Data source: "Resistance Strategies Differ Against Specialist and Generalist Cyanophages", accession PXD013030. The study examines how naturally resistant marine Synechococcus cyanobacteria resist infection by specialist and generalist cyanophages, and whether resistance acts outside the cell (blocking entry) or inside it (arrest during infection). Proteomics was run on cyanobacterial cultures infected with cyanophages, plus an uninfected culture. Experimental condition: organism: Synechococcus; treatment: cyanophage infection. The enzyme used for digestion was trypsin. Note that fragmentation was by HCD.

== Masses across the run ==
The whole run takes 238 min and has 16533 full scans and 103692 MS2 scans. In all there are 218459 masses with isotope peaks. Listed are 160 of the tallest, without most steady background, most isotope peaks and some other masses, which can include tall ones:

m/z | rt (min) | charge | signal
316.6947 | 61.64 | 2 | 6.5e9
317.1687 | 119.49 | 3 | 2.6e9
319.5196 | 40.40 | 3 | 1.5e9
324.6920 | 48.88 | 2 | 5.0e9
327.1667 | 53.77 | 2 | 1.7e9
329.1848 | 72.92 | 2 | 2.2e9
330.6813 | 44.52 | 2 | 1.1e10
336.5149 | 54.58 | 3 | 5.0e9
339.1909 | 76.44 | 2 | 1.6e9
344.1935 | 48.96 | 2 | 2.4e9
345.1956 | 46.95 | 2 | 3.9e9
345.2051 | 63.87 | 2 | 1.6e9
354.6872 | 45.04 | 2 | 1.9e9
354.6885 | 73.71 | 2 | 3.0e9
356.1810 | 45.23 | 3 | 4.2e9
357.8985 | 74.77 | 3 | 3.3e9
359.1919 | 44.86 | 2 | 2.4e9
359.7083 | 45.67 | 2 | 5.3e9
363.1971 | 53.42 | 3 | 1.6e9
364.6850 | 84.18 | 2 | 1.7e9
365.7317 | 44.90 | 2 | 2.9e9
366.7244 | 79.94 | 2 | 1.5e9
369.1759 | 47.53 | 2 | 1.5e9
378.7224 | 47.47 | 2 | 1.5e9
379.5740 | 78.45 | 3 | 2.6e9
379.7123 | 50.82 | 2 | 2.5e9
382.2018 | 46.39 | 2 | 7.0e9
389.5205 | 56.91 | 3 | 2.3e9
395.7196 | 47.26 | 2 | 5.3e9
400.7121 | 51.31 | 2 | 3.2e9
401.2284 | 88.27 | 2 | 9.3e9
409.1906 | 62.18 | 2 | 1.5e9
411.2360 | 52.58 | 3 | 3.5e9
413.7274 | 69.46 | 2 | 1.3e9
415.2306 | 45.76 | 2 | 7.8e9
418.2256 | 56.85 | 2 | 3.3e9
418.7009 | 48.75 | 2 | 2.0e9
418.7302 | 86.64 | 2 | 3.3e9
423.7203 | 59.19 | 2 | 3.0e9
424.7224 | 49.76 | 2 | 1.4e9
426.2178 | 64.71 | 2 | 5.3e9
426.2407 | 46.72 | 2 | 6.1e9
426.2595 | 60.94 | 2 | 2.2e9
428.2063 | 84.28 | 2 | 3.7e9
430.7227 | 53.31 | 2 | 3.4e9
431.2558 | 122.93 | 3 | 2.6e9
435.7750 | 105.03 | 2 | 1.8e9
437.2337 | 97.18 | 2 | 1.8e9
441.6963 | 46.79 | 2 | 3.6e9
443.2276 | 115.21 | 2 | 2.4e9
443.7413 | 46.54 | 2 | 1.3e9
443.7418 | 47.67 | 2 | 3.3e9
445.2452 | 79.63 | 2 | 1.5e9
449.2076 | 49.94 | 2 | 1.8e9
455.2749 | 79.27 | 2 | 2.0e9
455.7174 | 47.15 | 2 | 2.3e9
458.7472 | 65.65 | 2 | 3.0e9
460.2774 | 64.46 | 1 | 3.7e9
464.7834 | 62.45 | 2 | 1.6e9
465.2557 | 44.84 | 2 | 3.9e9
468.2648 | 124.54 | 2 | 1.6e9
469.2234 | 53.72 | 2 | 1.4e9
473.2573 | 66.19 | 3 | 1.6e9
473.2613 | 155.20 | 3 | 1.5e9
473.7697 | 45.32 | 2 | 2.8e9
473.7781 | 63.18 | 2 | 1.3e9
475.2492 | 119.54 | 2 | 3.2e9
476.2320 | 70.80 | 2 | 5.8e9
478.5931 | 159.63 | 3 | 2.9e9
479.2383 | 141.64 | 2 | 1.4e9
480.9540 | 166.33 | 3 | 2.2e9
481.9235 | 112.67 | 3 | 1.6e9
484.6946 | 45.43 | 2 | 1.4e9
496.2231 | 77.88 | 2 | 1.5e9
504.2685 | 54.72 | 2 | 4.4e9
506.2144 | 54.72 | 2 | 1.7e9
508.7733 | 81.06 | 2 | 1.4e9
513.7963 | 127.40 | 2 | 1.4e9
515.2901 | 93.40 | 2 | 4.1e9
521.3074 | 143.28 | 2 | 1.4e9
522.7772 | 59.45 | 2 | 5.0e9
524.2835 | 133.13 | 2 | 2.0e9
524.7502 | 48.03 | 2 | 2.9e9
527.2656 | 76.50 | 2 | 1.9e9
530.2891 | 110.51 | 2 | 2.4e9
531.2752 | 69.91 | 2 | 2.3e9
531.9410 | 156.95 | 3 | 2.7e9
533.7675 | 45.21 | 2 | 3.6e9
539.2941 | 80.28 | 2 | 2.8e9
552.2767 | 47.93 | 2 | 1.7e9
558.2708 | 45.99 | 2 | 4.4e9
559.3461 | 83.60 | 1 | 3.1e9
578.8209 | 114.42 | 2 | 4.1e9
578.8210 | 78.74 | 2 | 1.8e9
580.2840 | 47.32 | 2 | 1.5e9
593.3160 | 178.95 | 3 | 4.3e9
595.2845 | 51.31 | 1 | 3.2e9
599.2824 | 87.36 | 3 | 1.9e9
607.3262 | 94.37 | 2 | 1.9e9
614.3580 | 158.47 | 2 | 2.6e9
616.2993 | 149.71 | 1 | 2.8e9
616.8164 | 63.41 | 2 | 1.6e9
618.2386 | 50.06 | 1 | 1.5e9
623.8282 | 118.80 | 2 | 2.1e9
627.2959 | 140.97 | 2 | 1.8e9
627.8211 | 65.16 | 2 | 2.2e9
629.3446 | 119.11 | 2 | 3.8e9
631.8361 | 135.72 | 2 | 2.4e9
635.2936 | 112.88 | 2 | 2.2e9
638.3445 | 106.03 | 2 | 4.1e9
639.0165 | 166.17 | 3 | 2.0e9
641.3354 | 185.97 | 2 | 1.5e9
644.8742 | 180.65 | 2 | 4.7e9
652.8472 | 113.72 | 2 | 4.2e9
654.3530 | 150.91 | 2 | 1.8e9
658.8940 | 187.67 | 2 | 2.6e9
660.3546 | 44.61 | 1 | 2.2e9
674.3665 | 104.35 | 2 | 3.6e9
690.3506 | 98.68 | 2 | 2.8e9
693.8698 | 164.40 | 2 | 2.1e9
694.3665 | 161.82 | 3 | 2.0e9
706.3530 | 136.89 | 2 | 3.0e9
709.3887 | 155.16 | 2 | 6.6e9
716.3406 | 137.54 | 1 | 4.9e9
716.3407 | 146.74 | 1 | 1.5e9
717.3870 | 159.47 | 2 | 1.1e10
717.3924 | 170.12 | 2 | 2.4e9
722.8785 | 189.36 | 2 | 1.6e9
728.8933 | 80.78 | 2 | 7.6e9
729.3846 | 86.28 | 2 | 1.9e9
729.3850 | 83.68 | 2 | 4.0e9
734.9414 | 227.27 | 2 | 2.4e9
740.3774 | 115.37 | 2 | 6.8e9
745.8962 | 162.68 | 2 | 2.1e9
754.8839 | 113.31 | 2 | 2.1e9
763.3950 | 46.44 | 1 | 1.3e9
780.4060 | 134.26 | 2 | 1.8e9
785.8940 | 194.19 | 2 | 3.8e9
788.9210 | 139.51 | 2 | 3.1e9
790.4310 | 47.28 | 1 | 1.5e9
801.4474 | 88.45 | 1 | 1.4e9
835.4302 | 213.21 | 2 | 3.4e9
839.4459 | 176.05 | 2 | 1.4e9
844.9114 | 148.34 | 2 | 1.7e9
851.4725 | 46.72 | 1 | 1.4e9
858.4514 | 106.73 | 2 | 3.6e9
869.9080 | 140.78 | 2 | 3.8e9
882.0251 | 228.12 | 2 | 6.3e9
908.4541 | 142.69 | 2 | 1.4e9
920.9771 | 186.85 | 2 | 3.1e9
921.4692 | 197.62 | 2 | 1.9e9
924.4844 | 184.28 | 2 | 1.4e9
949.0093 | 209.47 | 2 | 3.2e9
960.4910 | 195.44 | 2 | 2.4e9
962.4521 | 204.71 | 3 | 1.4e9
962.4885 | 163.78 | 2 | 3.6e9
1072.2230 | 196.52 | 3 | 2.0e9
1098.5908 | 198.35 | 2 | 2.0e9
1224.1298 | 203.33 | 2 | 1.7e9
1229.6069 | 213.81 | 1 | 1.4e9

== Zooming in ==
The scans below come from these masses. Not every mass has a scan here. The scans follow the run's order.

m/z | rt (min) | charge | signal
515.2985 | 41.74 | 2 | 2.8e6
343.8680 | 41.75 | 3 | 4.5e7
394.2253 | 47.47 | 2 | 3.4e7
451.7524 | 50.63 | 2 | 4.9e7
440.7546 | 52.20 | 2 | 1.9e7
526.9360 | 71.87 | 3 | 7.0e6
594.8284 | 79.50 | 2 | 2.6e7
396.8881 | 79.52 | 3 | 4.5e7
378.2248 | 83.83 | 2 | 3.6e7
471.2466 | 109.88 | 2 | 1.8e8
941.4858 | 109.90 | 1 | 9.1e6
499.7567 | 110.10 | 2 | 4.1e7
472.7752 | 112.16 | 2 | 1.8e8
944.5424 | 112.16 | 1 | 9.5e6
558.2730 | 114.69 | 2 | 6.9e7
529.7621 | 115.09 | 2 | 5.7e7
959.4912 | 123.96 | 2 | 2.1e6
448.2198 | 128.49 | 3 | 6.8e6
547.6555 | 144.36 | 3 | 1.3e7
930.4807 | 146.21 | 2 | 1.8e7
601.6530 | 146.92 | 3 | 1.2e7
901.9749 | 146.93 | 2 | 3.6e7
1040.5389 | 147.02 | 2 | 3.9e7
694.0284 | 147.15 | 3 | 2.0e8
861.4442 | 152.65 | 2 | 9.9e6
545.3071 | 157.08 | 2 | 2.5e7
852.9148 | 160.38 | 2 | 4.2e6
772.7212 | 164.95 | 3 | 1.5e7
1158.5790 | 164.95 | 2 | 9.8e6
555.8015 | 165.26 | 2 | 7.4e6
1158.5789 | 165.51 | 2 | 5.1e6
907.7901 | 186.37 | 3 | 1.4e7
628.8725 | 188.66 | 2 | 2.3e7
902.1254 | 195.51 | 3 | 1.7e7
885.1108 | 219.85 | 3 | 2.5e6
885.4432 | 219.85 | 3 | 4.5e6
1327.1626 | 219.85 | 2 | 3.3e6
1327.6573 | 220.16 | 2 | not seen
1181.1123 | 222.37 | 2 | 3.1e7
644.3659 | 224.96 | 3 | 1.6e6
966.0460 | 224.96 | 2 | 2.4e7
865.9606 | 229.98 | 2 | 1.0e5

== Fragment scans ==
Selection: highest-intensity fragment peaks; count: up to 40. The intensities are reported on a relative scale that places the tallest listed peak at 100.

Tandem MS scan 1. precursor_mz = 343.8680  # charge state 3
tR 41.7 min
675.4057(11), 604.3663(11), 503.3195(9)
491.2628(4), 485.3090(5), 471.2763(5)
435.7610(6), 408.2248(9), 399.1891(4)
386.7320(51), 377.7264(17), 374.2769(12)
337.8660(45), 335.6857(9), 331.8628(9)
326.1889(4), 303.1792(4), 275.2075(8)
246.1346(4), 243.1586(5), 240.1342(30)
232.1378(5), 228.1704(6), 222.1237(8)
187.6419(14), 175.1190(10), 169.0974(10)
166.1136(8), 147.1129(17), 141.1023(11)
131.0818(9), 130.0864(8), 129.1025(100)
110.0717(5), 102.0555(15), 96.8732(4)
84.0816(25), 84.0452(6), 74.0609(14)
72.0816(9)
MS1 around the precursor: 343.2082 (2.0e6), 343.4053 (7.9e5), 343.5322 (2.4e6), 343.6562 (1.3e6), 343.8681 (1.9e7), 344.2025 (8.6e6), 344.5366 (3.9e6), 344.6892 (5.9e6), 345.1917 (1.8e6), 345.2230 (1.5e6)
Leading candidate: EKPATEVKK 90%
Peak assignments: imm V (72.0816), y1 2+ (74.0609), imm E-H2O (84.0452), imm K-NH3 (84.0816), a1 (102.0555), y1-H2O (129.1025), y1-NH3 (130.0864), y1 (147.1129), b3-H2O 2+ (169.0974), y3 2+ (187.6419), internal-VK (228.1704), b2-H2O (240.1342), y4-H2O 2+ (243.1586), y2 (275.2075), prec-H2O 3+ (337.8660), y3 (374.2769), y7-H2O 2+ (377.7264), y7 2+ (386.7320), internal-PATE (399.1891), b4-H2O (408.2248), y4-H2O (485.3090), y4 (503.3195), y5 (604.3663), y6 (675.4057)

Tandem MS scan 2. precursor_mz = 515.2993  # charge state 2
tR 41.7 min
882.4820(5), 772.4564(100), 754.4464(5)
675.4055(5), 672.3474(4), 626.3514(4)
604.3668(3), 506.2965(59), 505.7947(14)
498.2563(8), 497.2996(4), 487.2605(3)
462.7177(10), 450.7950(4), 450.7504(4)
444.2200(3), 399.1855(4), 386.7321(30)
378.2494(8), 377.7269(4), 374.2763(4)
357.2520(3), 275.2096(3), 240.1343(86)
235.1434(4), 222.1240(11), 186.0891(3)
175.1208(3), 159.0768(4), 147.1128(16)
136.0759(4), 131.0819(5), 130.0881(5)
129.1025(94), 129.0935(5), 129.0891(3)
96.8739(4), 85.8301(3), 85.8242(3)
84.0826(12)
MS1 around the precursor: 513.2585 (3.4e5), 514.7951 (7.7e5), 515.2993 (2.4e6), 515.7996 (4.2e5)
The same neutral mass as scan 1, at another charge and at about the same time. The peaks in common include scan 1's y1, y2, y3, y5, y6 and y7 2+.
Leading candidate: EKPATEVKK 99%
Peak assignments: y1-H2O (129.1025), y1-NH3 (130.0881), y1 (147.1128), b2-H2O (240.1343), y2 (275.2096), y3-NH3 (357.2520), y3 (374.2763), y7-H2O 2+ (377.7269), y7 2+ (386.7321), internal-PATE (399.1855), internal-PATEV (498.2563), prec-H2O 2+ (506.2965), y5 (604.3668), internal-PATEVK (626.3514), y6 (675.4055), y7-H2O (754.4464), y7 (772.4564)

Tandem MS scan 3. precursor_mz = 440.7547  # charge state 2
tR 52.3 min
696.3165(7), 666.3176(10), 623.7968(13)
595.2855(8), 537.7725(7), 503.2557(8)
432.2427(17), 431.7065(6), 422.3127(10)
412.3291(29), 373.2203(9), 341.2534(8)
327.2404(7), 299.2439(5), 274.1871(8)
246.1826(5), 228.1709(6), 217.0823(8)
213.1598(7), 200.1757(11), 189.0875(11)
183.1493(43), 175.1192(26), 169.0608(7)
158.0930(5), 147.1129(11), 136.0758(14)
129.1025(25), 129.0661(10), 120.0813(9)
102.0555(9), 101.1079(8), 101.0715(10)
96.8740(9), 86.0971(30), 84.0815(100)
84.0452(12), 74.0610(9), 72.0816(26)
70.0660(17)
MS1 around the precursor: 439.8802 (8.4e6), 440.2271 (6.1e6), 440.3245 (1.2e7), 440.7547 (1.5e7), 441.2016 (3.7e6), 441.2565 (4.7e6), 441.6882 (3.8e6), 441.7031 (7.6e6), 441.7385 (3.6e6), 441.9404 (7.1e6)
Leading candidate: RATYLTR 60%
Peak assignments: imm T (74.0610), imm L/I (86.0971), imm Y (136.0758), y1-NH3 (158.0930), y1 (175.1192), prec-NH3 2+ (432.2427)

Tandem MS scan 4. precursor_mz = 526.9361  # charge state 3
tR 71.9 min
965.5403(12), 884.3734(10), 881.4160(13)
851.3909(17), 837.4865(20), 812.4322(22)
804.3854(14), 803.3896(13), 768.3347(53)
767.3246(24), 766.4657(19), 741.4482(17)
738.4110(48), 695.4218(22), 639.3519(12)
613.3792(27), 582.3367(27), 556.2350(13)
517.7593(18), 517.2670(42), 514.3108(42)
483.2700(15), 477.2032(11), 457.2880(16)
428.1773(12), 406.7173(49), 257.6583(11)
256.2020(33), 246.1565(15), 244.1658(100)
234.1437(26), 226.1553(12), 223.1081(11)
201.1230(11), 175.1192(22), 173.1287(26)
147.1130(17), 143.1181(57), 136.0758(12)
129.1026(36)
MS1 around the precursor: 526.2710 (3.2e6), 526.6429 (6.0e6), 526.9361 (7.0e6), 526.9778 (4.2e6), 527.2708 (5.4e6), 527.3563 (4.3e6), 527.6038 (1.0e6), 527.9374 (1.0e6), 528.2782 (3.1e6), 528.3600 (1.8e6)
Leading candidate: PSQDQEQALVQAHK 90%
Peak assignments: y1-H2O (129.1026), y1 (147.1130), b4 (428.1773), y4 (483.2700), b5 (556.2350), y5 (582.3367), y6 (695.4218), y7 (766.4657), b8 (884.3734)

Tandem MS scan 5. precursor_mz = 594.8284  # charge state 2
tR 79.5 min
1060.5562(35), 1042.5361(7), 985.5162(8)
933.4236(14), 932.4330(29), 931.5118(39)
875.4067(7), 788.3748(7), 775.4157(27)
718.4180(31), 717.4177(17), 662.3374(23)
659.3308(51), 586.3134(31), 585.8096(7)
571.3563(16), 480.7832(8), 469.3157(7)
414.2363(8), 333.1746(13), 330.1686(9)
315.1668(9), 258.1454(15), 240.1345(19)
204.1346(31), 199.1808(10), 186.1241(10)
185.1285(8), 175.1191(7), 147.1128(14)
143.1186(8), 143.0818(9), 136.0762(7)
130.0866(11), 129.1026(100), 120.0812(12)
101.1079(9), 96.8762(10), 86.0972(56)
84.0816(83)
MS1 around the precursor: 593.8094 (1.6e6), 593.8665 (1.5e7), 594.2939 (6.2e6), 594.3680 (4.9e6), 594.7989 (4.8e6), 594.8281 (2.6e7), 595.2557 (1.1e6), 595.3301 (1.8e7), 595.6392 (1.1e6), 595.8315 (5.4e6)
Leading candidate: KEGVISLEEGK 99%
Peak assignments: imm K-NH3 (84.0816), imm L/I (86.0972), a1 (101.1079), y1-H2O (129.1026), y1-NH3 (130.0866), y1 (147.1128), y2-H2O (186.1241), y2 (204.1346), b2-H2O (240.1345), b2 (258.1454), b3 (315.1668), internal-SLE (330.1686), y3 (333.1746), b4 (414.2363), prec-NH3 2+ (586.3134), y6 (662.3374), y7 (775.4157), y9 (931.5118), b9 (985.5162), b10 (1042.5361), y10 (1060.5562)

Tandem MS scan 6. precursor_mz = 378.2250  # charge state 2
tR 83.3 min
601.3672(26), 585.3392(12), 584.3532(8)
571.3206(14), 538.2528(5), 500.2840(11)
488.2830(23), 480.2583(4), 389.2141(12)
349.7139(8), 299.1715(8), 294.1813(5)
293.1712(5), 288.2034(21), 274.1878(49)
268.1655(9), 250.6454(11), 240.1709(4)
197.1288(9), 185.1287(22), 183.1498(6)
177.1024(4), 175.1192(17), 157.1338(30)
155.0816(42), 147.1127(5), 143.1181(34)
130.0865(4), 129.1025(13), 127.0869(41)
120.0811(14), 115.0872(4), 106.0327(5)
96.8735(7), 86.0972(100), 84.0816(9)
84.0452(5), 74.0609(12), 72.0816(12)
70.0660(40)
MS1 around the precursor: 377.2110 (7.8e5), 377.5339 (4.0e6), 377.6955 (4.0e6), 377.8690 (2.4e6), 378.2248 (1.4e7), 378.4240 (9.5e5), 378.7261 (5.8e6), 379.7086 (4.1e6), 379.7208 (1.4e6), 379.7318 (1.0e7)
Leading candidate: GPLVDVR 98%
Peak assignments: imm P (70.0660), imm V (72.0816), imm L/I (86.0972), a2 (127.0869), b2 (155.0816), y1 (175.1192), a3 (240.1709), b3 (268.1655), y2 (274.1878), y6 2+ (349.7139), y3 (389.2141), y4 (488.2830), y5 (601.3672)

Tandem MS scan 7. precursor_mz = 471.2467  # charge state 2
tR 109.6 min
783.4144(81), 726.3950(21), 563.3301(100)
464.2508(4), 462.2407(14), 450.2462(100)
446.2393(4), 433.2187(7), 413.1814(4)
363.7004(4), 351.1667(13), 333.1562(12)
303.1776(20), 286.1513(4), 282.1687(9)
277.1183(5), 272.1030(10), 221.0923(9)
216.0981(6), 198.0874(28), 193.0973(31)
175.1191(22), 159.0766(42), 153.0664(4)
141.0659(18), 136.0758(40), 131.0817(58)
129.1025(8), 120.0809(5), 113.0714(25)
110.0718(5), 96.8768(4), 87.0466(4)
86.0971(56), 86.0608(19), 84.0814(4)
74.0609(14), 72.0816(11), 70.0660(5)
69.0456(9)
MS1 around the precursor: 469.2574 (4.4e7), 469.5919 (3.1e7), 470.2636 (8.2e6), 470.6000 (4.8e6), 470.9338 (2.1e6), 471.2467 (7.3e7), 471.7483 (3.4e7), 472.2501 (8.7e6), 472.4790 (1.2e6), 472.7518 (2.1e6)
Leading candidate: GTGYLFQR 99%
Peak assignments: imm T (74.0609), imm L/I (86.0971), imm F (120.0809), a2 (131.0817), imm Y (136.0758), b2-H2O (141.0659), b2 (159.0766), y1 (175.1191), internal-GY-CO (193.0973), b3-H2O (198.0874), b3 (216.0981), internal-GY (221.0923), y4 2+ (282.1687), y2-NH3 (286.1513), y2 (303.1776), y5 2+ (363.7004), y3-NH3 (433.2187), y3 (450.2462), prec-H2O 2+ (462.2407), y4 (563.3301), y5 (726.3950), y6 (783.4144)

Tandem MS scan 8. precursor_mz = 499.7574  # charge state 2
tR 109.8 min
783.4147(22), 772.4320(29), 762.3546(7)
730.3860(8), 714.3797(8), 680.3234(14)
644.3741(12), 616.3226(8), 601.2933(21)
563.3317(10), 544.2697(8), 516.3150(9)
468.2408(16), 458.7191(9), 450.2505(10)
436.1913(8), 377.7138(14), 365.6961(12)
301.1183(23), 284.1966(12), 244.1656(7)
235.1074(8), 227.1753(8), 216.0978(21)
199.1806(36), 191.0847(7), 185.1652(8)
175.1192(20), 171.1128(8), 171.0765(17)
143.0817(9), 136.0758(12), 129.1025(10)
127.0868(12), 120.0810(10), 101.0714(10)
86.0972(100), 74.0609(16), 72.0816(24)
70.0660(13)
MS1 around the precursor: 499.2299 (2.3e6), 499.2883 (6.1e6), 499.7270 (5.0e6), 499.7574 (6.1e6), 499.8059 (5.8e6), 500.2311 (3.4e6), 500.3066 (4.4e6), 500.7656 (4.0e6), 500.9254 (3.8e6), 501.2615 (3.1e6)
Leading candidate: [Carbamidomethyl]-GTGYLFQR 35%
Peak assignments: imm T (74.0609), imm L/I (86.0972), imm Q (101.0714), imm F (120.0810), imm Y (136.0758), y1 (175.1192), b2 (216.0978), b4 (436.1913), y3 (450.2505), y4 (563.3317), y6 (783.4147)

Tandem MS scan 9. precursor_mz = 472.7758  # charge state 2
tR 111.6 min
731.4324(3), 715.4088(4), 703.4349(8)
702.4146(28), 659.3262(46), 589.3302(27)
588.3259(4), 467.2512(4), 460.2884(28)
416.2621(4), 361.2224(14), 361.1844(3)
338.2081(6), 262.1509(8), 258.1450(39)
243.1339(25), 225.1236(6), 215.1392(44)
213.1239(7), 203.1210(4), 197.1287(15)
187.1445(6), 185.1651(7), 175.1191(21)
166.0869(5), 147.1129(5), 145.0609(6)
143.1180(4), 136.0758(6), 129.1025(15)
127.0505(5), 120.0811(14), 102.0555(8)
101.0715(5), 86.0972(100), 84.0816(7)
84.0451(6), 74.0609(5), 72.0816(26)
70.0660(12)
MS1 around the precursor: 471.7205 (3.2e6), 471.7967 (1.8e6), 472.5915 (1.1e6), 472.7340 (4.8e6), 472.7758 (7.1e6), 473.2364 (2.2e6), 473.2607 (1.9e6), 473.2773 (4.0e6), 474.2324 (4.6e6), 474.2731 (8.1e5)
Leading candidate: EILEVVSR 99%
Peak assignments: imm V (72.0816), imm E-H2O (84.0451), imm L/I (86.0972), a1 (102.0555), y1 (175.1191), a2 (215.1392), b2-H2O (225.1236), b2 (243.1339), y2 (262.1509), b3-H2O (338.2081), y3 (361.2224), y4 (460.2884), b4-H2O (467.2512), y5 (589.3302), y6 (702.4146)

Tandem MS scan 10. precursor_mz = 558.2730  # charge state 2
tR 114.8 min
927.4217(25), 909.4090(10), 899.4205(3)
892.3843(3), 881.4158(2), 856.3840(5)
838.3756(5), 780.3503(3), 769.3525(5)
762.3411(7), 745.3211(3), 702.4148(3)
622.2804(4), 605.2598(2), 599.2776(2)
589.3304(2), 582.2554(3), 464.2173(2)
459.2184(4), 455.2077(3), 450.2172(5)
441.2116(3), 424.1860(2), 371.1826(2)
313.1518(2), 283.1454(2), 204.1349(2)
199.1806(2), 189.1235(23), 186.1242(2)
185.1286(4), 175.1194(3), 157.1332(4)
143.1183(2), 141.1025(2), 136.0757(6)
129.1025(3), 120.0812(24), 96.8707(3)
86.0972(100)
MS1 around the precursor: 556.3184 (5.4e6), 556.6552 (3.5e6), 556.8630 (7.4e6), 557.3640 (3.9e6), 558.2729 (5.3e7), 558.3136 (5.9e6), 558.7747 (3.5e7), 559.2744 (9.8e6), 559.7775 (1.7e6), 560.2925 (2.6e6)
Leading candidate: [Carbamidomethyl]-GSKEYFSAIG 40% / GSK[Carbamidomethyl]EYFSAIG 30%
Peak assignments for the first candidate: imm L/I (86.0972), imm F (120.0812), imm Y (136.0757), internal-AI-CO (157.1332), internal-AI (185.1286), y2 (189.1235), b3-NH3 (313.1518), b4-H2O (441.2116), b8-H2O 2+ (455.2077), b4 (459.2184), b8 2+ (464.2173), b5-NH3 (605.2598), b5 (622.2804), b6 (769.3525), b7-H2O (838.3756), b7 (856.3840), a8 (899.4205), b8-H2O (909.4090), b8 (927.4217)

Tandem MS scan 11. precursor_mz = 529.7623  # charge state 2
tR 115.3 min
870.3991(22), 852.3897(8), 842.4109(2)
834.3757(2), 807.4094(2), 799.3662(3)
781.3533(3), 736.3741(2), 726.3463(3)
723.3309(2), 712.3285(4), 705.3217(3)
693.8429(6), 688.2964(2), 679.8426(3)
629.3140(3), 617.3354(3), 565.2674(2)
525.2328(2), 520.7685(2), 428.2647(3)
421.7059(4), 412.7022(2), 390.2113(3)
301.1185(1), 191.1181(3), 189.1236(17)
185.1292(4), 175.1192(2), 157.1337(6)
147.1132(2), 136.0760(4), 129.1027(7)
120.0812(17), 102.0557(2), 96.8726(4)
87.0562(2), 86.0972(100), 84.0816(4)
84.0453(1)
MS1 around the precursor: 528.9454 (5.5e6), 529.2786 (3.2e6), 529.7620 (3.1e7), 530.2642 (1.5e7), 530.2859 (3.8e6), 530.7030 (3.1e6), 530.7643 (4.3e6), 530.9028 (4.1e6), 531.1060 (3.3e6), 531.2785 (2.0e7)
Leading candidate: GSKEYFSAIG 90%
Peak assignments: imm E-H2O (84.0453), imm K-NH3 (84.0816), imm L/I (86.0972), imm E (102.0557), imm F (120.0812), imm Y (136.0760), internal-AI-CO (157.1337), internal-AI (185.1292), y2 (189.1236), b5 (565.2674), b6 (712.3285), b7-H2O (781.3533), b7 (799.3662), a8 (842.4109), b8-H2O (852.3897), b8 (870.3991)

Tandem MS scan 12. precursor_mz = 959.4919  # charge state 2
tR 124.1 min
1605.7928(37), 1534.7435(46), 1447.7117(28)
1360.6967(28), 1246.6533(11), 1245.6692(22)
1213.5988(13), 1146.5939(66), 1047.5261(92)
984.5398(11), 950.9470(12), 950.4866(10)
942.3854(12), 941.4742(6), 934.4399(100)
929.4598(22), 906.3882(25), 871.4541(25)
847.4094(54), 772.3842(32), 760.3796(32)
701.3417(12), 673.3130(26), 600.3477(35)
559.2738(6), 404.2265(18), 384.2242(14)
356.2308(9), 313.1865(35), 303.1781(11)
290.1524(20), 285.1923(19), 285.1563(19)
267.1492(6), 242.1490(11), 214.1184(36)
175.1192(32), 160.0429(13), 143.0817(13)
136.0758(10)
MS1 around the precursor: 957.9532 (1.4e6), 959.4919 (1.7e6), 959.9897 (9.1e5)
Leading candidate: AAAVASSDVVLSSC[Carbamidomethyl]PVTQR 99%
Peak assignments: b2 (143.0817), y1 (175.1192), b3 (214.1184), internal-AAV (242.1490), a4 (285.1923), y2 (303.1781), b4 (313.1865), a5 (356.2308), b5 (384.2242), y3 (404.2265), y5 (600.3477), b8 (673.3130), y6 (760.3796), b9 (772.3842), y7 (847.4094), b10 (871.4541), y8 (934.4399), prec-H2O 2+ (950.4866), b11 (984.5398), y9 (1047.5261), y10 (1146.5939), y11 (1245.6692), y12 (1360.6967), y13 (1447.7117), y14 (1534.7435), y15 (1605.7928)

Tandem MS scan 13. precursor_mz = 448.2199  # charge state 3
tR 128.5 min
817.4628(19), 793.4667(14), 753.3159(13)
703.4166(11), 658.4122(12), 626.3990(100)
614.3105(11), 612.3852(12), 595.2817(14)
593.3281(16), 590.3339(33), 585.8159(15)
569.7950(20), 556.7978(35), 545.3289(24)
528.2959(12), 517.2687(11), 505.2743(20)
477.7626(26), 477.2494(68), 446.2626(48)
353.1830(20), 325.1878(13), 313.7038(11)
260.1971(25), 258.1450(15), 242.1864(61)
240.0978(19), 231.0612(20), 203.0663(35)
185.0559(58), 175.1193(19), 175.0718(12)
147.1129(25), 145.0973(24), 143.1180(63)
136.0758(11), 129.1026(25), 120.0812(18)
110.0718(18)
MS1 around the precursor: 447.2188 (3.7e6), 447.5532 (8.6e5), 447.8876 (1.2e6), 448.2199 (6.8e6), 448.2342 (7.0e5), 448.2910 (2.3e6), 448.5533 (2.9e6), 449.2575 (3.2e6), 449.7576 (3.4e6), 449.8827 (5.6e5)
Leading candidate: DDGTHNLLGC[Carbamidomethyl]LK 99%
Peak assignments: imm H (110.0718), y1-H2O (129.1026), y1 (147.1129), a2 (203.0663), b2 (231.0612), y2-H2O (242.1864), y2 (260.1971), y4 (477.2494), y8 2+ (477.7626), y10 2+ (556.7978), y5 (590.3339), y11 2+ (614.3105), y6 (703.4166), b7 (753.3159), y7 (817.4628)

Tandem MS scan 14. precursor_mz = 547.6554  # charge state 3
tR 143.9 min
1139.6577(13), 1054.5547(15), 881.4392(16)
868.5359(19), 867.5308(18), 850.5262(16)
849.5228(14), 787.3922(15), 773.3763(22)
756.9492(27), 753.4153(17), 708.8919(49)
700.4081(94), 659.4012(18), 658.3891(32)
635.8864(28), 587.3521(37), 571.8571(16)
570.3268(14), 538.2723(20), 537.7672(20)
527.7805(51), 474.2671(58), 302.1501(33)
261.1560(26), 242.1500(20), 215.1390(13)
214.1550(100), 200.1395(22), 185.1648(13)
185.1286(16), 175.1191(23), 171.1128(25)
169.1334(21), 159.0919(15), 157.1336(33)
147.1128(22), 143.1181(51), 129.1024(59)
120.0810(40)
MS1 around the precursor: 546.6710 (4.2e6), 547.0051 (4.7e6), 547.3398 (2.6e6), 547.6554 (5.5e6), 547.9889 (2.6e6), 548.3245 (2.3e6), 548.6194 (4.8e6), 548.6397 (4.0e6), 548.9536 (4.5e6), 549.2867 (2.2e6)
Leading candidate: [Carbamidomethyl]-ALEQGLRPIVFVNK 35%
Peak assignments: imm F (120.0810), y1-H2O (129.1024), y1 (147.1128), a2 (214.1550), b2 (242.1500), y2 (261.1560), y10 2+ (571.8571), y11 2+ (635.8864), y12 2+ (700.4081), y13 2+ (756.9492)

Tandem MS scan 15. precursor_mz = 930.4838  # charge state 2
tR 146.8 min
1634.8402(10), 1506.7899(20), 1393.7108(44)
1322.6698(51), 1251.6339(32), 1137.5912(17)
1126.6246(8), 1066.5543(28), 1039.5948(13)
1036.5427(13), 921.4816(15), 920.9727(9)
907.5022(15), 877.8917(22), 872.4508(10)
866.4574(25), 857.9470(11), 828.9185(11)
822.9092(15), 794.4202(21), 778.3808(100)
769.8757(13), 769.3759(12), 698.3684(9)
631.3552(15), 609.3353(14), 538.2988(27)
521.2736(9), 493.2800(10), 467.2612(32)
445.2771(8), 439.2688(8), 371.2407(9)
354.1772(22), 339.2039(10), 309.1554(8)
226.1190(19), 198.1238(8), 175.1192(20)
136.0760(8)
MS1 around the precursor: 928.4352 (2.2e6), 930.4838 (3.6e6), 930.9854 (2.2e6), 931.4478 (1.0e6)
Leading candidate: [Carbamidomethyl]-APQLAANTEIYSQLQR 85%
Peak assignments: imm Y (136.0760), y1 (175.1192), a2 (198.1238), b2 (226.1190), internal-PQL (339.2039), b3 (354.1772), a4 (439.2688), b4 (467.2612), b5-NH3 (521.2736), b5 (538.2988), b6 (609.3353), y5 (631.3552), y6 (794.4202), y15-NH3 2+ (857.9470), y15 2+ (866.4574), y7 (907.5022), prec-H2O 2+ (921.4816), y8 (1036.5427), b10 (1066.5543), y9 (1137.5912), y10 (1251.6339), y11 (1322.6698), y12 (1393.7108), y13 (1506.7899), y14 (1634.8402)

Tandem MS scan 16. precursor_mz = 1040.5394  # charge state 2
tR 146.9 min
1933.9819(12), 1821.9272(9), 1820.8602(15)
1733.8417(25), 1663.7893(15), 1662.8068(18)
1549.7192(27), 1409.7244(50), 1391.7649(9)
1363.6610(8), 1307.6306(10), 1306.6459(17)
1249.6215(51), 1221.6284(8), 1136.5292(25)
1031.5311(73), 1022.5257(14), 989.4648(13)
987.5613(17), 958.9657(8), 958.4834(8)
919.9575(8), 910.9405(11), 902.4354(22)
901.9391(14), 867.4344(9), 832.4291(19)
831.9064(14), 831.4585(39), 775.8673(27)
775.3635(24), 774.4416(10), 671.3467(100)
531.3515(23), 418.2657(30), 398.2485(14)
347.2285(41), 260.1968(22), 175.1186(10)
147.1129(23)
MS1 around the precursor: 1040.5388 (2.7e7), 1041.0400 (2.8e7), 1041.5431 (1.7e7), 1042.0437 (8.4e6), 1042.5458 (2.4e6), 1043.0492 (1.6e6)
Leading candidate: RAAVSADSSGSFIGGGELASLK 99%
Peak assignments: y1 (147.1129), y2 (260.1968), y3 (347.2285), b4 (398.2485), y4 (418.2657), y5 (531.3515), b7 (671.3467), y8 (774.4416), b17 2+ (775.3635), b17 2+ isotope (775.8673), y9 (831.4585), b18 2+ (831.9064), b19 2+ (867.4344), b20-H2O 2+ (901.9391), b10 (902.4354), b20 2+ (910.9405), b21-H2O 2+ (958.4834), b21-NH3 2+ (958.9657), b11 (989.4648), prec-H2O 2+ (1031.5311), b12 (1136.5292), a13 (1221.6284), b13 (1249.6215), b14 (1306.6459), b15 (1363.6610), y15 (1409.7244), b17 (1549.7192), b18 (1662.8068), b19 (1733.8417), b20 (1820.8602), b21 (1933.9819)

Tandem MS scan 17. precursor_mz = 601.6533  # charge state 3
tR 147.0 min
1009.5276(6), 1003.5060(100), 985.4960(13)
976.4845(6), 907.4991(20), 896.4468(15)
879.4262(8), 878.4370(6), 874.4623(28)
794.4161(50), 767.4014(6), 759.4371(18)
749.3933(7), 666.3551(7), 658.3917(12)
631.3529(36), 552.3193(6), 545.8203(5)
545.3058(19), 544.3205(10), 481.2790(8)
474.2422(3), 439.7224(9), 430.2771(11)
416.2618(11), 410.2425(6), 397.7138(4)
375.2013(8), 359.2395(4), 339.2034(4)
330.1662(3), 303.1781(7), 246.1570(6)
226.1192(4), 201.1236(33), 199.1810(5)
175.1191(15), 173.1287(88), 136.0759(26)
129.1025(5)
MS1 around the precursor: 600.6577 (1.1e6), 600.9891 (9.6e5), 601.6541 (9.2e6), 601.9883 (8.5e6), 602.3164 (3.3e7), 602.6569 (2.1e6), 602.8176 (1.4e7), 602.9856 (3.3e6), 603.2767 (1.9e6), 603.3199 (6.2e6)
Against scan 15, the neutral mass is about 57.01 Da lighter. Shared peaks include scan 15's y1, y5, y6 and y7. Moved by the same mass: scan 15's b4 to 410.2425, b5 to 481.2790, b6 to 552.3193, b10 to 1009.5276.
Leading candidate: APQLAANTEIYSQLQR 99%
Peak assignments: imm Y (136.0759), y1 (175.1191), y2 (303.1781), internal-PQL (339.2034), y6 2+ (397.7138), b4 (410.2425), y3 (416.2618), b5 (481.2790), y4 (544.3205), b6 (552.3193), y5 (631.3529), b7 (666.3551), b8-H2O (749.3933), b8 (767.4014), y6 (794.4161), b9-H2O (878.4370), b9-NH3 (879.4262), b9 (896.4468), y7 (907.4991), b10 (1009.5276)
Likely also present: TVEDTLDAIAR, charge 2, m/z 602.31; its peaks: b2 (201.1236), y2 (246.1570), b3 (330.1662), y3 (359.2395), y4 (430.2771), y5 (545.3058), y6 (658.3917), y7 (759.4371), y8 (874.4623), y9 (1003.5060)

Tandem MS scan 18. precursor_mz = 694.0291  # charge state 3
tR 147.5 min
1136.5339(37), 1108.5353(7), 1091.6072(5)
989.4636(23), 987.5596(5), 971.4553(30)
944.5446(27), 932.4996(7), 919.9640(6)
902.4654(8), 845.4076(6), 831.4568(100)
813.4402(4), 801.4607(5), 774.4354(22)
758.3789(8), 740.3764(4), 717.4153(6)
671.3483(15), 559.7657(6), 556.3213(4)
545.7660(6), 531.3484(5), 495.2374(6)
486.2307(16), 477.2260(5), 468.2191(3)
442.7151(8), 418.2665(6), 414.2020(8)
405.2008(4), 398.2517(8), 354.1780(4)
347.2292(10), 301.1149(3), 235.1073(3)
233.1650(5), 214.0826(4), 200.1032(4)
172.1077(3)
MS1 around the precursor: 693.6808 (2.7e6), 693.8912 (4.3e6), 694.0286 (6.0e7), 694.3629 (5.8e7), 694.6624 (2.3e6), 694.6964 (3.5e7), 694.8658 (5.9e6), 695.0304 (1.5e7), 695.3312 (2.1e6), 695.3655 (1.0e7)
The same neutral mass as scan 16, at another charge. The peaks in common include that scan's b7, b11, b12, y3, y4, y5, y8 and y9.
Leading candidate: RAAVSADSSGSFIGGGELASLK 99%
Peak assignments: internal-SF (235.1073), internal-GGGE (301.1149), y3 (347.2292), b4 (398.2517), b9-H2O 2+ (414.2020), y4 (418.2665), b10-H2O 2+ (442.7151), b11-H2O 2+ (486.2307), b11 2+ (495.2374), y5 (531.3484), b6 (556.3213), b12-H2O 2+ (559.7657), b7 (671.3483), y7 (717.4153), b8-H2O (740.3764), b8 (758.3789), y8 (774.4354), y9-H2O (813.4402), y9 (831.4568), b9 (845.4076), y10 (944.5446), b11-H2O (971.4553), b11 (989.4636), y11 (1091.6072), a12 (1108.5353), b12 (1136.5339)

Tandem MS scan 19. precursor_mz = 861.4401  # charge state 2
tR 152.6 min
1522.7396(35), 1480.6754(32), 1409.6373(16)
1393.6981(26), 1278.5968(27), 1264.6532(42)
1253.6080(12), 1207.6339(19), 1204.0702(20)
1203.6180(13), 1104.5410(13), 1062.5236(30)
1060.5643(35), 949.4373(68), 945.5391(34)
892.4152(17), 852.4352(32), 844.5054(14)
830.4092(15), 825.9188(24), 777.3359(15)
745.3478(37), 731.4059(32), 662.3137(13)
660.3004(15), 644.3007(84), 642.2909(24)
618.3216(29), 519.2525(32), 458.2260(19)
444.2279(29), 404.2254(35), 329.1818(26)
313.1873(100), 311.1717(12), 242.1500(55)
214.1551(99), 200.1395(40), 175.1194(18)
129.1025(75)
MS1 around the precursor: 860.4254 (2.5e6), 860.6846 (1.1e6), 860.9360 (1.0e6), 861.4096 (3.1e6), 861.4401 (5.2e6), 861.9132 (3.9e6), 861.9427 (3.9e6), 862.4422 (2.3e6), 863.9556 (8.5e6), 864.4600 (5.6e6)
Leading candidate: AKEEGFDTLLVDTAGR 99%
Peak assignments: y1 (175.1194), b2 (200.1395), b3-H2O (311.1717), b3 (329.1818), y4 (404.2254), b4 (458.2260), y5 (519.2525), y6 (618.3216), b6-H2O (644.3007), b6 (662.3137), y7 (731.4059), b7 (777.3359), y15 2+ (825.9188), prec-H2O 2+ (852.4352), y9 (945.5391), y10 (1060.5643), b11 (1203.6180), y11 (1207.6339), y12 (1264.6532), y13 (1393.6981), y14 (1522.7396)

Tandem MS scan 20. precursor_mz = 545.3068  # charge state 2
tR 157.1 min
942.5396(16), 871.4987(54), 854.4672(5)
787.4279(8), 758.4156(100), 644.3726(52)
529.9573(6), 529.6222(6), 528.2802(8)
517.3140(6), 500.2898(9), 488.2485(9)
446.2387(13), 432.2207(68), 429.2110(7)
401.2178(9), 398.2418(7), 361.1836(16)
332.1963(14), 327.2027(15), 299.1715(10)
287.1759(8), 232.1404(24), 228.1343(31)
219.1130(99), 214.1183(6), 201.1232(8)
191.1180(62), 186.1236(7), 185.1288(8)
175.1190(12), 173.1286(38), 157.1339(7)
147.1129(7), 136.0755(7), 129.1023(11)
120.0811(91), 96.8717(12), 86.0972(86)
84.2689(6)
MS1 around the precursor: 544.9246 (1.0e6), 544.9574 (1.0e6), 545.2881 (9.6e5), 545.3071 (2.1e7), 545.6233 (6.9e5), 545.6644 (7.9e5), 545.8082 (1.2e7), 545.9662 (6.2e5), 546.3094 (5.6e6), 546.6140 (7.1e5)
Leading candidate: FALNVLAEGR 99%
Peak assignments: imm L/I (86.0972), imm F (120.0811), internal-AL-CO (157.1339), y1 (175.1190), internal-AL (185.1288), internal-NV-CO (186.1236), a2 (191.1180), internal-NV (214.1183), b2 (219.1130), internal-LN (228.1343), y2 (232.1404), internal-ALN (299.1715), internal-LNV (327.2027), b3 (332.1963), y3 (361.1836), internal-ALNV (398.2418), b4-NH3 (429.2110), y4 (432.2207), b4 (446.2387), b5-NH3 (528.2802), y6 (644.3726), y7 (758.4156), y8-NH3 (854.4672), y8 (871.4987), y9 (942.5396)

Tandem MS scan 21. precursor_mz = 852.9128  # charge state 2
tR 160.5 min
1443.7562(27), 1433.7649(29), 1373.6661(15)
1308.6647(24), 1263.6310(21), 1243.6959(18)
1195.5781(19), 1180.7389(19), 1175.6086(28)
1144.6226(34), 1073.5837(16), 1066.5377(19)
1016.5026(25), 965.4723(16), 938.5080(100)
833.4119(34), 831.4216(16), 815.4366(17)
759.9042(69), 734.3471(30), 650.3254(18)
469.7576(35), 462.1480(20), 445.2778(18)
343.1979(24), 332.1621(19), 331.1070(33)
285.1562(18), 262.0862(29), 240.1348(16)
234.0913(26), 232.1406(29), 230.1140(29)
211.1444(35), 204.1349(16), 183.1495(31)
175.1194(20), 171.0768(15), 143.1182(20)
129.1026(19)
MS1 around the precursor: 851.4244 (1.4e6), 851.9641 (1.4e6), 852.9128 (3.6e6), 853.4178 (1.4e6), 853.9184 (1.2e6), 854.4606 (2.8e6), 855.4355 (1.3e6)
Leading candidate: M[Oxidation]AIDEINAAGGVEVDGK 90%
Peak assignments: y1-H2O (129.1026), y2 (204.1349), b3 (332.1621), y9 (831.4216), y11 (1016.5026), y14 (1373.6661)

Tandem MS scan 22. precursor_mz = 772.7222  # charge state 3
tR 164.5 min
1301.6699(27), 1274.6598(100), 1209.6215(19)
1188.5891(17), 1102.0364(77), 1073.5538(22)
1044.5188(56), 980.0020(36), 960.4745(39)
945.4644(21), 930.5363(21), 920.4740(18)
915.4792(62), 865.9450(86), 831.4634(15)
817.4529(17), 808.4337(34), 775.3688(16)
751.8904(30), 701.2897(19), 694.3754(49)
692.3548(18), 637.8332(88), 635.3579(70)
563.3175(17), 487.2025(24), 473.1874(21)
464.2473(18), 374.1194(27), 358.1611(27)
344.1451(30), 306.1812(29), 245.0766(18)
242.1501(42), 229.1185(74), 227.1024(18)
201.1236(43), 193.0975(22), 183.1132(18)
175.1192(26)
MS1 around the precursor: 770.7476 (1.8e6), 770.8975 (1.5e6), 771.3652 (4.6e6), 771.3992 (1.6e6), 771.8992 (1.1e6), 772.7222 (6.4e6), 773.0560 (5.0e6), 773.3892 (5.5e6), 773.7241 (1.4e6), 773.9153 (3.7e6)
Leading candidate: IDEEVDIDIPEKDLEVTTSR 99%
Peak assignments: y1 (175.1192), a2 (201.1236), internal-PE (227.1024), b2 (229.1185), internal-DE (245.0766), internal-EVD (344.1451), b3 (358.1611), internal-DEE (374.1194), y4 (464.2473), internal-DEEV (473.1874), b4 (487.2025), y5 (563.3175), y11 2+ (637.8332), y6 (692.3548), y12 2+ (694.3754), y13 2+ (751.8904), y14 2+ (808.4337), y15 2+ (865.9450), y16 2+ (915.4792), y8 (920.4740), y17 2+ (980.0020), y18 2+ (1044.5188), y19 2+ (1102.0364), y11 (1274.6598)

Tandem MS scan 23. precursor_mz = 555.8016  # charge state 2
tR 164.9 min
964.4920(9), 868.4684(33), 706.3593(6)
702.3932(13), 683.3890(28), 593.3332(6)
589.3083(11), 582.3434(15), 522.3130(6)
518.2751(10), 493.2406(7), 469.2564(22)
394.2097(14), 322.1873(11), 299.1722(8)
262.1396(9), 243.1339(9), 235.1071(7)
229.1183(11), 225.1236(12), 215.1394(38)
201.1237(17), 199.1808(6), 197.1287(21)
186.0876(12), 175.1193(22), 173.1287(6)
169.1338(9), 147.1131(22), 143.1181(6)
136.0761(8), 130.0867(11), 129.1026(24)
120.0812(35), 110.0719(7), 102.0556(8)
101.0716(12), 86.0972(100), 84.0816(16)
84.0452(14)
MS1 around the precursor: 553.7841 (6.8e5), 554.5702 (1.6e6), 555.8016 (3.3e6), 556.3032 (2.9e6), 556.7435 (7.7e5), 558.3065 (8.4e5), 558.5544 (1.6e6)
Leading candidate: ELGQTLFFR 99%
Peak assignments: imm E-H2O (84.0452), imm L/I (86.0972), imm Q (101.0716), a1 (102.0556), imm F (120.0812), y1 (175.1193), internal-GQ (186.0876), a2 (215.1394), b2-H2O (225.1236), b2 (243.1339), internal-LGQ (299.1722), y2 (322.1873), y3 (469.2564), y4 (582.3434), y5 (683.3890), y7 (868.4684)

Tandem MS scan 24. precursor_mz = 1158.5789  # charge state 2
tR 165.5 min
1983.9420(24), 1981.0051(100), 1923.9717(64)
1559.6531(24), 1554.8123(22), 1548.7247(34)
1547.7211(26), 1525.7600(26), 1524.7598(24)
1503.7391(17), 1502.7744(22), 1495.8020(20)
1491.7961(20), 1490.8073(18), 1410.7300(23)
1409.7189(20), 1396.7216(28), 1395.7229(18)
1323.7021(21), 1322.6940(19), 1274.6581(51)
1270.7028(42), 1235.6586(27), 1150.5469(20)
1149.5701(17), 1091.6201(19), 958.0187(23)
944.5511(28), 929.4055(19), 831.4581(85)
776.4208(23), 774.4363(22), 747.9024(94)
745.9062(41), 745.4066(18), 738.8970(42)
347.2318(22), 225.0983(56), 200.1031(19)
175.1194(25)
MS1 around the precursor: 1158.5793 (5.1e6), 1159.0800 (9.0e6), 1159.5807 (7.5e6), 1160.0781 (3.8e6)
Leading candidate: IDEEVDIDIPEKDLEVTTSR 60%
Peak assignments: y1 (175.1194), b8 (929.4055), prec-H2O 2+ (1149.5701), y11 (1274.6581), y13 (1502.7744)

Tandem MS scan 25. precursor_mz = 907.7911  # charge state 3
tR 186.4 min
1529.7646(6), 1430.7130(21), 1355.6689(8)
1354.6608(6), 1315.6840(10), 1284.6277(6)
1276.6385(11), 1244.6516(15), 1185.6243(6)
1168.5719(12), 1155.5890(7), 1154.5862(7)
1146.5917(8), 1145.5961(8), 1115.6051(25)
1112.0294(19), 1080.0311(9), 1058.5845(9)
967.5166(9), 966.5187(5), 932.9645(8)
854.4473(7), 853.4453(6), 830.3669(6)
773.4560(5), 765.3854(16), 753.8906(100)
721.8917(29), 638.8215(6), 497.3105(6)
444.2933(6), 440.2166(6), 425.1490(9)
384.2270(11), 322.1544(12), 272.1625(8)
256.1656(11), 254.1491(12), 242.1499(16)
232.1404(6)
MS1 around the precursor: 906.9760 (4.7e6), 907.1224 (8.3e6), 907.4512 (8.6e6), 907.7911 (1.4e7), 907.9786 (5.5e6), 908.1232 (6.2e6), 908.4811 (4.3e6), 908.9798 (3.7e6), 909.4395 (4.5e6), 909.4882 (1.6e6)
Leading candidate: AALQLN[Deamidated]GWSVGDPRPPLSPLPDDM[Oxidation]R with an M+2 precursor 75%
Peak assignments: b3 (256.1656), y2 (322.1544), b4 (384.2270), b5 (497.3105), y13-CH4SO 2+ (721.8917), y13 2+ (753.8906), y17 2+ (932.9645), y20-CH4SO 2+ (1080.0311), y20 2+ (1112.0294), y21 2+ (1168.5719)

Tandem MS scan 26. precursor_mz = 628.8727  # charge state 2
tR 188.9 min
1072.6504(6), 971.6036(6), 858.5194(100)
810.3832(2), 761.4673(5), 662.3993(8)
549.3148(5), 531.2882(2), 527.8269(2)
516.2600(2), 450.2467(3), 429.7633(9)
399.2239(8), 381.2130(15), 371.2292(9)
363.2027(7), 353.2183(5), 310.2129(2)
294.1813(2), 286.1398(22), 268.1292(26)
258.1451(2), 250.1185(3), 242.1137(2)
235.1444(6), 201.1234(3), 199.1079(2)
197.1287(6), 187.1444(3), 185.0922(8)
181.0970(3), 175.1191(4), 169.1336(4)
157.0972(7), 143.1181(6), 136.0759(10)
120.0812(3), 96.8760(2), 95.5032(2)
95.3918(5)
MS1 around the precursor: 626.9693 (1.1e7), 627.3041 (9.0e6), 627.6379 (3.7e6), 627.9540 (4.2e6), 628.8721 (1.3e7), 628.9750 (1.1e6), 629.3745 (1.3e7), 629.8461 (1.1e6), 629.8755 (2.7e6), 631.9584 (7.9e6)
Leading candidate: SPTLPVIVAFGR 99%
Peak assignments: imm F (120.0812), a2 (157.0972), internal-PV-CO (169.1336), y1 (175.1191), internal-PT-H2O (181.0970), b2 (185.0922), internal-PV (197.1287), internal-PT (199.1079), a3 (258.1451), b3-H2O (268.1292), b3 (286.1398), internal-LPV (310.2129), a4 (371.2292), b4-H2O (381.2130), b4 (399.2239), y8 2+ (429.7633), y4 (450.2467), y10-H2O 2+ (527.8269), y5 (549.3148), y6 (662.3993), y7 (761.4673), y8 (858.5194), y9 (971.6036), y10 (1072.6504)

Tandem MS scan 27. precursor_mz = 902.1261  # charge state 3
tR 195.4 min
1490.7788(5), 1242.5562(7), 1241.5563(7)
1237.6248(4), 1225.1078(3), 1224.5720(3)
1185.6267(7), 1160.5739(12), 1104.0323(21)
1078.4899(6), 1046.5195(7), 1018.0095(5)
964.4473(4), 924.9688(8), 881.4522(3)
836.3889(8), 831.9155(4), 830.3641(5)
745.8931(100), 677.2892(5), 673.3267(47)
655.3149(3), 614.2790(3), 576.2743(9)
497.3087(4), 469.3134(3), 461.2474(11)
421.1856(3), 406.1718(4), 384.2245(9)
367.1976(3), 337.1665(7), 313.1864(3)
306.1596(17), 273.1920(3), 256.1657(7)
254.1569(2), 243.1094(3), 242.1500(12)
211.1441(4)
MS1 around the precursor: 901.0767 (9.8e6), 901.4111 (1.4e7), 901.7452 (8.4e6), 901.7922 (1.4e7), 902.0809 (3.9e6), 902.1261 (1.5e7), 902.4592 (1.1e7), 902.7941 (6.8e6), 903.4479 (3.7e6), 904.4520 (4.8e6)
Leading candidate: AALQLN[Deamidated]GWSVGDPRPPLSPLPDDMR with an M+1 precursor 90%
Peak assignments: internal-PL (211.1441), internal-LQ (242.1500), b3 (256.1657), y2 (306.1596), internal-ALQ (313.1864), b4-NH3 (367.1976), b4 (384.2245), y3 (421.1856), a5 (469.3134), b5 (497.3087), y13 2+ (745.8931), y15 2+ (831.9155), y16 2+ (881.4522), y17 2+ (924.9688), y18 2+ (1018.0095), y19 2+ (1046.5195), y20 2+ (1104.0323), y21 2+ (1160.5739), y11 (1237.6248), y13 (1490.7788)

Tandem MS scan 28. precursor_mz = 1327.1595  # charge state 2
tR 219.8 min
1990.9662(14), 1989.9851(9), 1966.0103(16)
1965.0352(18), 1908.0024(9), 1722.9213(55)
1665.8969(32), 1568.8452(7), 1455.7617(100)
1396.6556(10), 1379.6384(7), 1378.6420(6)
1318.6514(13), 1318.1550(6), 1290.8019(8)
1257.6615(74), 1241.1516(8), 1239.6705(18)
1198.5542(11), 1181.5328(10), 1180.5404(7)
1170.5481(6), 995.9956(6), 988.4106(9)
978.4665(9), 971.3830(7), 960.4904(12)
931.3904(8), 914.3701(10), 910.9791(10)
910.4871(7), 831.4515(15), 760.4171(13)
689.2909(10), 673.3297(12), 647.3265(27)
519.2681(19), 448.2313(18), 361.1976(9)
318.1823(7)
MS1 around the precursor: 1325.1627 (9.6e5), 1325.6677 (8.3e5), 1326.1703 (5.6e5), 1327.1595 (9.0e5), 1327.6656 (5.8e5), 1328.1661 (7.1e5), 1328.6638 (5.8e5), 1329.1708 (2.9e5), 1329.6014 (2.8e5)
Leading candidate: TYFNYGGQGPLPTPSLEAIQASWR 99%
Peak assignments: y2 (361.1976), y3 (448.2313), y4 (519.2681), y5 (647.3265), b5 (689.2909), y6 (760.4171), y7 (831.4515), b8-NH3 (914.3701), b8 (931.3904), y8 (960.4904), b9-NH3 (971.3830), b9 (988.4106), b11-H2O (1180.5404), b11-NH3 (1181.5328), b11 (1198.5542), y11 (1257.6615), prec-H2O 2+ (1318.1550), prec-NH3 2+ (1318.6514), b13-H2O (1378.6420), b13-NH3 (1379.6384), b13 (1396.6556), y13 (1455.7617), y14 (1568.8452), y15 (1665.8969), y16 (1722.9213), y18 (1908.0024), y19 (1965.0352)

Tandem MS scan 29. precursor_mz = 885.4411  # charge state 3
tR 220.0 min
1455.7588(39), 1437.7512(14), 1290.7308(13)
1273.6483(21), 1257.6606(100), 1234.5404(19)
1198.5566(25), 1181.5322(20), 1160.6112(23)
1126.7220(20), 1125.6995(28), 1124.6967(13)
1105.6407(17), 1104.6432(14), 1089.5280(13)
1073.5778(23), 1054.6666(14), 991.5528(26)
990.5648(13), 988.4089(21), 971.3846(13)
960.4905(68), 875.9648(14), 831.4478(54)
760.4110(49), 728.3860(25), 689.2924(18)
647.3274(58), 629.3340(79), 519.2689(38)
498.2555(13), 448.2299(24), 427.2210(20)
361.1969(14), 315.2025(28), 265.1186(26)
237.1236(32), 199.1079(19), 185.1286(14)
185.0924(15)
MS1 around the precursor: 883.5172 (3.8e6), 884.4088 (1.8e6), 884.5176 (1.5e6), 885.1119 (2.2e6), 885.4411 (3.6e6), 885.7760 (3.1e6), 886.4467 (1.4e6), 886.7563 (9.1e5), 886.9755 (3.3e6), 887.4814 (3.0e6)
Leading candidate: TYFNYGGQGPLPTPSLEAIQASWR with an M+1 precursor 99%
Peak assignments: internal-PS (185.0924), internal-AI (185.1286), internal-PT (199.1079), a2 (237.1236), b2 (265.1186), y2 (361.1969), internal-PSLE (427.2210), y3 (448.2299), internal-PSLEA (498.2555), y4 (519.2689), y11 2+ (629.3340), y5 (647.3274), b5 (689.2924), y13 2+ (728.3860), y6 (760.4110), y7 (831.4478), y8 (960.4905), b9-NH3 (971.3846), b9 (988.4089), y9 (1073.5778), y10 (1160.6112), b11-NH3 (1181.5322), b11 (1198.5566), y11 (1257.6606), y13-H2O (1437.7512), y13 (1455.7588)

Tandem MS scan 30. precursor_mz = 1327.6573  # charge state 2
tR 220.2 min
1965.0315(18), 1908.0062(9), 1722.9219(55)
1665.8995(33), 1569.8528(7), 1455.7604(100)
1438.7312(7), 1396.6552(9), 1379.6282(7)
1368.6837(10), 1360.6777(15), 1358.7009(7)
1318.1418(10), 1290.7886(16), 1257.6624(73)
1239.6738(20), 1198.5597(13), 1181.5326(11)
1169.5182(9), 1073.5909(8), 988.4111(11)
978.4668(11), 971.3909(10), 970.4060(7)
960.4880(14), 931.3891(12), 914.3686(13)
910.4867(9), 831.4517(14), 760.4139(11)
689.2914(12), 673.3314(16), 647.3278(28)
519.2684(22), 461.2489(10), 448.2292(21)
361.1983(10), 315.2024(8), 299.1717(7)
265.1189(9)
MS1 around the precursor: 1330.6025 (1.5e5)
Leading candidate: TYFNYGGQGPLPTPSLEAIQASWR with an M+1 precursor 99%
Peak assignments: b2 (265.1189), y2 (361.1983), y3 (448.2292), y4 (519.2684), y5 (647.3278), b5 (689.2914), y6 (760.4139), y7 (831.4517), b8-NH3 (914.3686), b8 (931.3891), y8 (960.4880), b9-H2O (970.4060), b9-NH3 (971.3909), b9 (988.4111), y9 (1073.5909), b11-NH3 (1181.5326), b11 (1198.5597), y11 (1257.6624), prec-H2O 2+ (1318.1418), y12 (1358.7009), b13-NH3 (1379.6282), b13 (1396.6552), y13-NH3 (1438.7312), y13 (1455.7604), y15 (1665.8995), y16 (1722.9219), y18 (1908.0062), y19 (1965.0315)

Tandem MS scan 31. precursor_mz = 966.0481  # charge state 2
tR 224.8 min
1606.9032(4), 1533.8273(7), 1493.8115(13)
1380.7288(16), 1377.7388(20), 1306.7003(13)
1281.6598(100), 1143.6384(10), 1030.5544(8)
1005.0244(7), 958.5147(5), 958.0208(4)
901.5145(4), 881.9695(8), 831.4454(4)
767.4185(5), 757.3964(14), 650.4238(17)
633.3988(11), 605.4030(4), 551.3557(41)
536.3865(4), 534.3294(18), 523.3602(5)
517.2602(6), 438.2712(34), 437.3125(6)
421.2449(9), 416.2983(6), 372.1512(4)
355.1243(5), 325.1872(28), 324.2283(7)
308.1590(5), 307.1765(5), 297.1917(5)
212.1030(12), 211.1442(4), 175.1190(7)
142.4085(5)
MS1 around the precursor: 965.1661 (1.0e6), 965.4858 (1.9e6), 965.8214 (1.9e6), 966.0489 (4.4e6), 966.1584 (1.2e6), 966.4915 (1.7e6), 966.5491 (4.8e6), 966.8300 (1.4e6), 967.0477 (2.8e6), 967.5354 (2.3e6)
Leading candidate: NPLLLVPNAIEPGWLER 90%
Peak assignments: y1 (175.1190), internal-PL (211.1442), b2 (212.1030), a3 (297.1917), b3-H2O (307.1765), b3-NH3 (308.1590), internal-PLL (324.2283), b3 (325.1872), b4-NH3 (421.2449), internal-PLLL (437.3125), b4 (438.2712), a5 (523.3602), b5-NH3 (534.3294), b5 (551.3557), b6-NH3 (633.3988), b6 (650.4238), y6 (757.3964), y11 (1281.6598), y12 (1380.7288), y13 (1493.8115), y14 (1606.9032)

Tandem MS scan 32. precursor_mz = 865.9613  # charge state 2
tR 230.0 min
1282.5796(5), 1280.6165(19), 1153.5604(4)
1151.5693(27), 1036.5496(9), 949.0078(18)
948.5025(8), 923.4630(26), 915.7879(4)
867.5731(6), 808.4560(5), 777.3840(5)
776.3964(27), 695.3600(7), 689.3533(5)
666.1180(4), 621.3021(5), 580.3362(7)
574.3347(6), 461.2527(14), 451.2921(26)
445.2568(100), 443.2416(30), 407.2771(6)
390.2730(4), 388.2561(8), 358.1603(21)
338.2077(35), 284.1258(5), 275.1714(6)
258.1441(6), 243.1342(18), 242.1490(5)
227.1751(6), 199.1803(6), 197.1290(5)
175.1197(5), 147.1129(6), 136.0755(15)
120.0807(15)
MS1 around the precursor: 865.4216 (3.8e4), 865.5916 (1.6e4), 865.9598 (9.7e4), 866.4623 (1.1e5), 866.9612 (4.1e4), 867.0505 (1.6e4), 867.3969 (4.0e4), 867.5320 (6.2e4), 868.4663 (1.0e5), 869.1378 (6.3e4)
Leading candidate: [Gln->pyro-Glu]-QILLEDLFSDWLQK 90%
Peak assignments: imm F (120.0807), y1 (147.1129), a2 (197.1290), internal-IL-CO (199.1803), internal-IL (227.1751), internal-LQ (242.1490), internal-LE (243.1342), y2-NH3 (258.1441), y2 (275.1714), b3 (338.2077), internal-LED (358.1603), y3 (388.2561), b4 (451.2921), y4 (574.3347), b5 (580.3362), b6 (695.3600), y6 (776.3964), y7 (923.4630), y8 (1036.5496), y9 (1151.5693), y10 (1280.6165)

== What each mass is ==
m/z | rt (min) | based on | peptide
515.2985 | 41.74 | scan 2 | EKPATEVKK
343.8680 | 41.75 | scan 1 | EKPATEVKK
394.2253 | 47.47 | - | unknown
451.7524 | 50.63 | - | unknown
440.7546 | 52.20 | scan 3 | RATYLTR (uncertain)
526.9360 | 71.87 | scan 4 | PSQDQEQALVQAHK
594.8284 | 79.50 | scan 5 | KEGVISLEEGK
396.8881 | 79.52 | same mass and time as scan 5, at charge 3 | KEGVISLEEGK
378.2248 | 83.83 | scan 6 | GPLVDVR
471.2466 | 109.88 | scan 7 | GTGYLFQR
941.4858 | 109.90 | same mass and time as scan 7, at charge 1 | GTGYLFQR
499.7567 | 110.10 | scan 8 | [Carbamidomethyl]-GTGYLFQR (only a guess)
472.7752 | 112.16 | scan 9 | EILEVVSR
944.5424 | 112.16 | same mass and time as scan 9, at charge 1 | EILEVVSR
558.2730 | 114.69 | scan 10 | [Carbamidomethyl]-GSKEYFSAIG (only a guess)
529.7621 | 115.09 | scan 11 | GSKEYFSAIG
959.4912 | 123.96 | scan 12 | AAAVASSDVVLSSC[Carbamidomethyl]PVTQR
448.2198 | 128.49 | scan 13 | DDGTHNLLGC[Carbamidomethyl]LK
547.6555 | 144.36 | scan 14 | [Carbamidomethyl]-ALEQGLRPIVFVNK (only a guess)
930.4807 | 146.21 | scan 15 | [Carbamidomethyl]-APQLAANTEIYSQLQR
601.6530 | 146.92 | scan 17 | APQLAANTEIYSQLQR
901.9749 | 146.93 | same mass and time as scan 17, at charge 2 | APQLAANTEIYSQLQR
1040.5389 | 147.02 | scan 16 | RAAVSADSSGSFIGGGELASLK
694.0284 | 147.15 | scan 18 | RAAVSADSSGSFIGGGELASLK
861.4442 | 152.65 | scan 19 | AKEEGFDTLLVDTAGR
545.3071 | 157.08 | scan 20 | FALNVLAEGR
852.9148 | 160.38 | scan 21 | M[Oxidation]AIDEINAAGGVEVDGK
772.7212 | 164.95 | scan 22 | IDEEVDIDIPEKDLEVTTSR
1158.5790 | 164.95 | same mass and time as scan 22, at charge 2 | IDEEVDIDIPEKDLEVTTSR
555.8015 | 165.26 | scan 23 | ELGQTLFFR
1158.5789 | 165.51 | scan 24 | IDEEVDIDIPEKDLEVTTSR (uncertain)
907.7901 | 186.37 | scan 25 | AALQLN[Deamidated]GWSVGDPRPPLSPLPDDM[Oxidation]R with an M+2 precursor (uncertain)
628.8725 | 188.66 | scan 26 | SPTLPVIVAFGR
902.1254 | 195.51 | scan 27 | AALQLN[Deamidated]GWSVGDPRPPLSPLPDDMR with an M+1 precursor
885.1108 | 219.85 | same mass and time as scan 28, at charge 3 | TYFNYGGQGPLPTPSLEAIQASWR
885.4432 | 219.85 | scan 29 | TYFNYGGQGPLPTPSLEAIQASWR with an M+1 precursor
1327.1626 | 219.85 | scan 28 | TYFNYGGQGPLPTPSLEAIQASWR
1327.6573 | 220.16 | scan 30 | TYFNYGGQGPLPTPSLEAIQASWR with an M+1 precursor
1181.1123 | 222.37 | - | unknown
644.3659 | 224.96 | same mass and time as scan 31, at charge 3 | NPLLLVPNAIEPGWLER
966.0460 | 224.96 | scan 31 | NPLLLVPNAIEPGWLER
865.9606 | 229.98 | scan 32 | [Gln->pyro-Glu]-QILLEDLFSDWLQK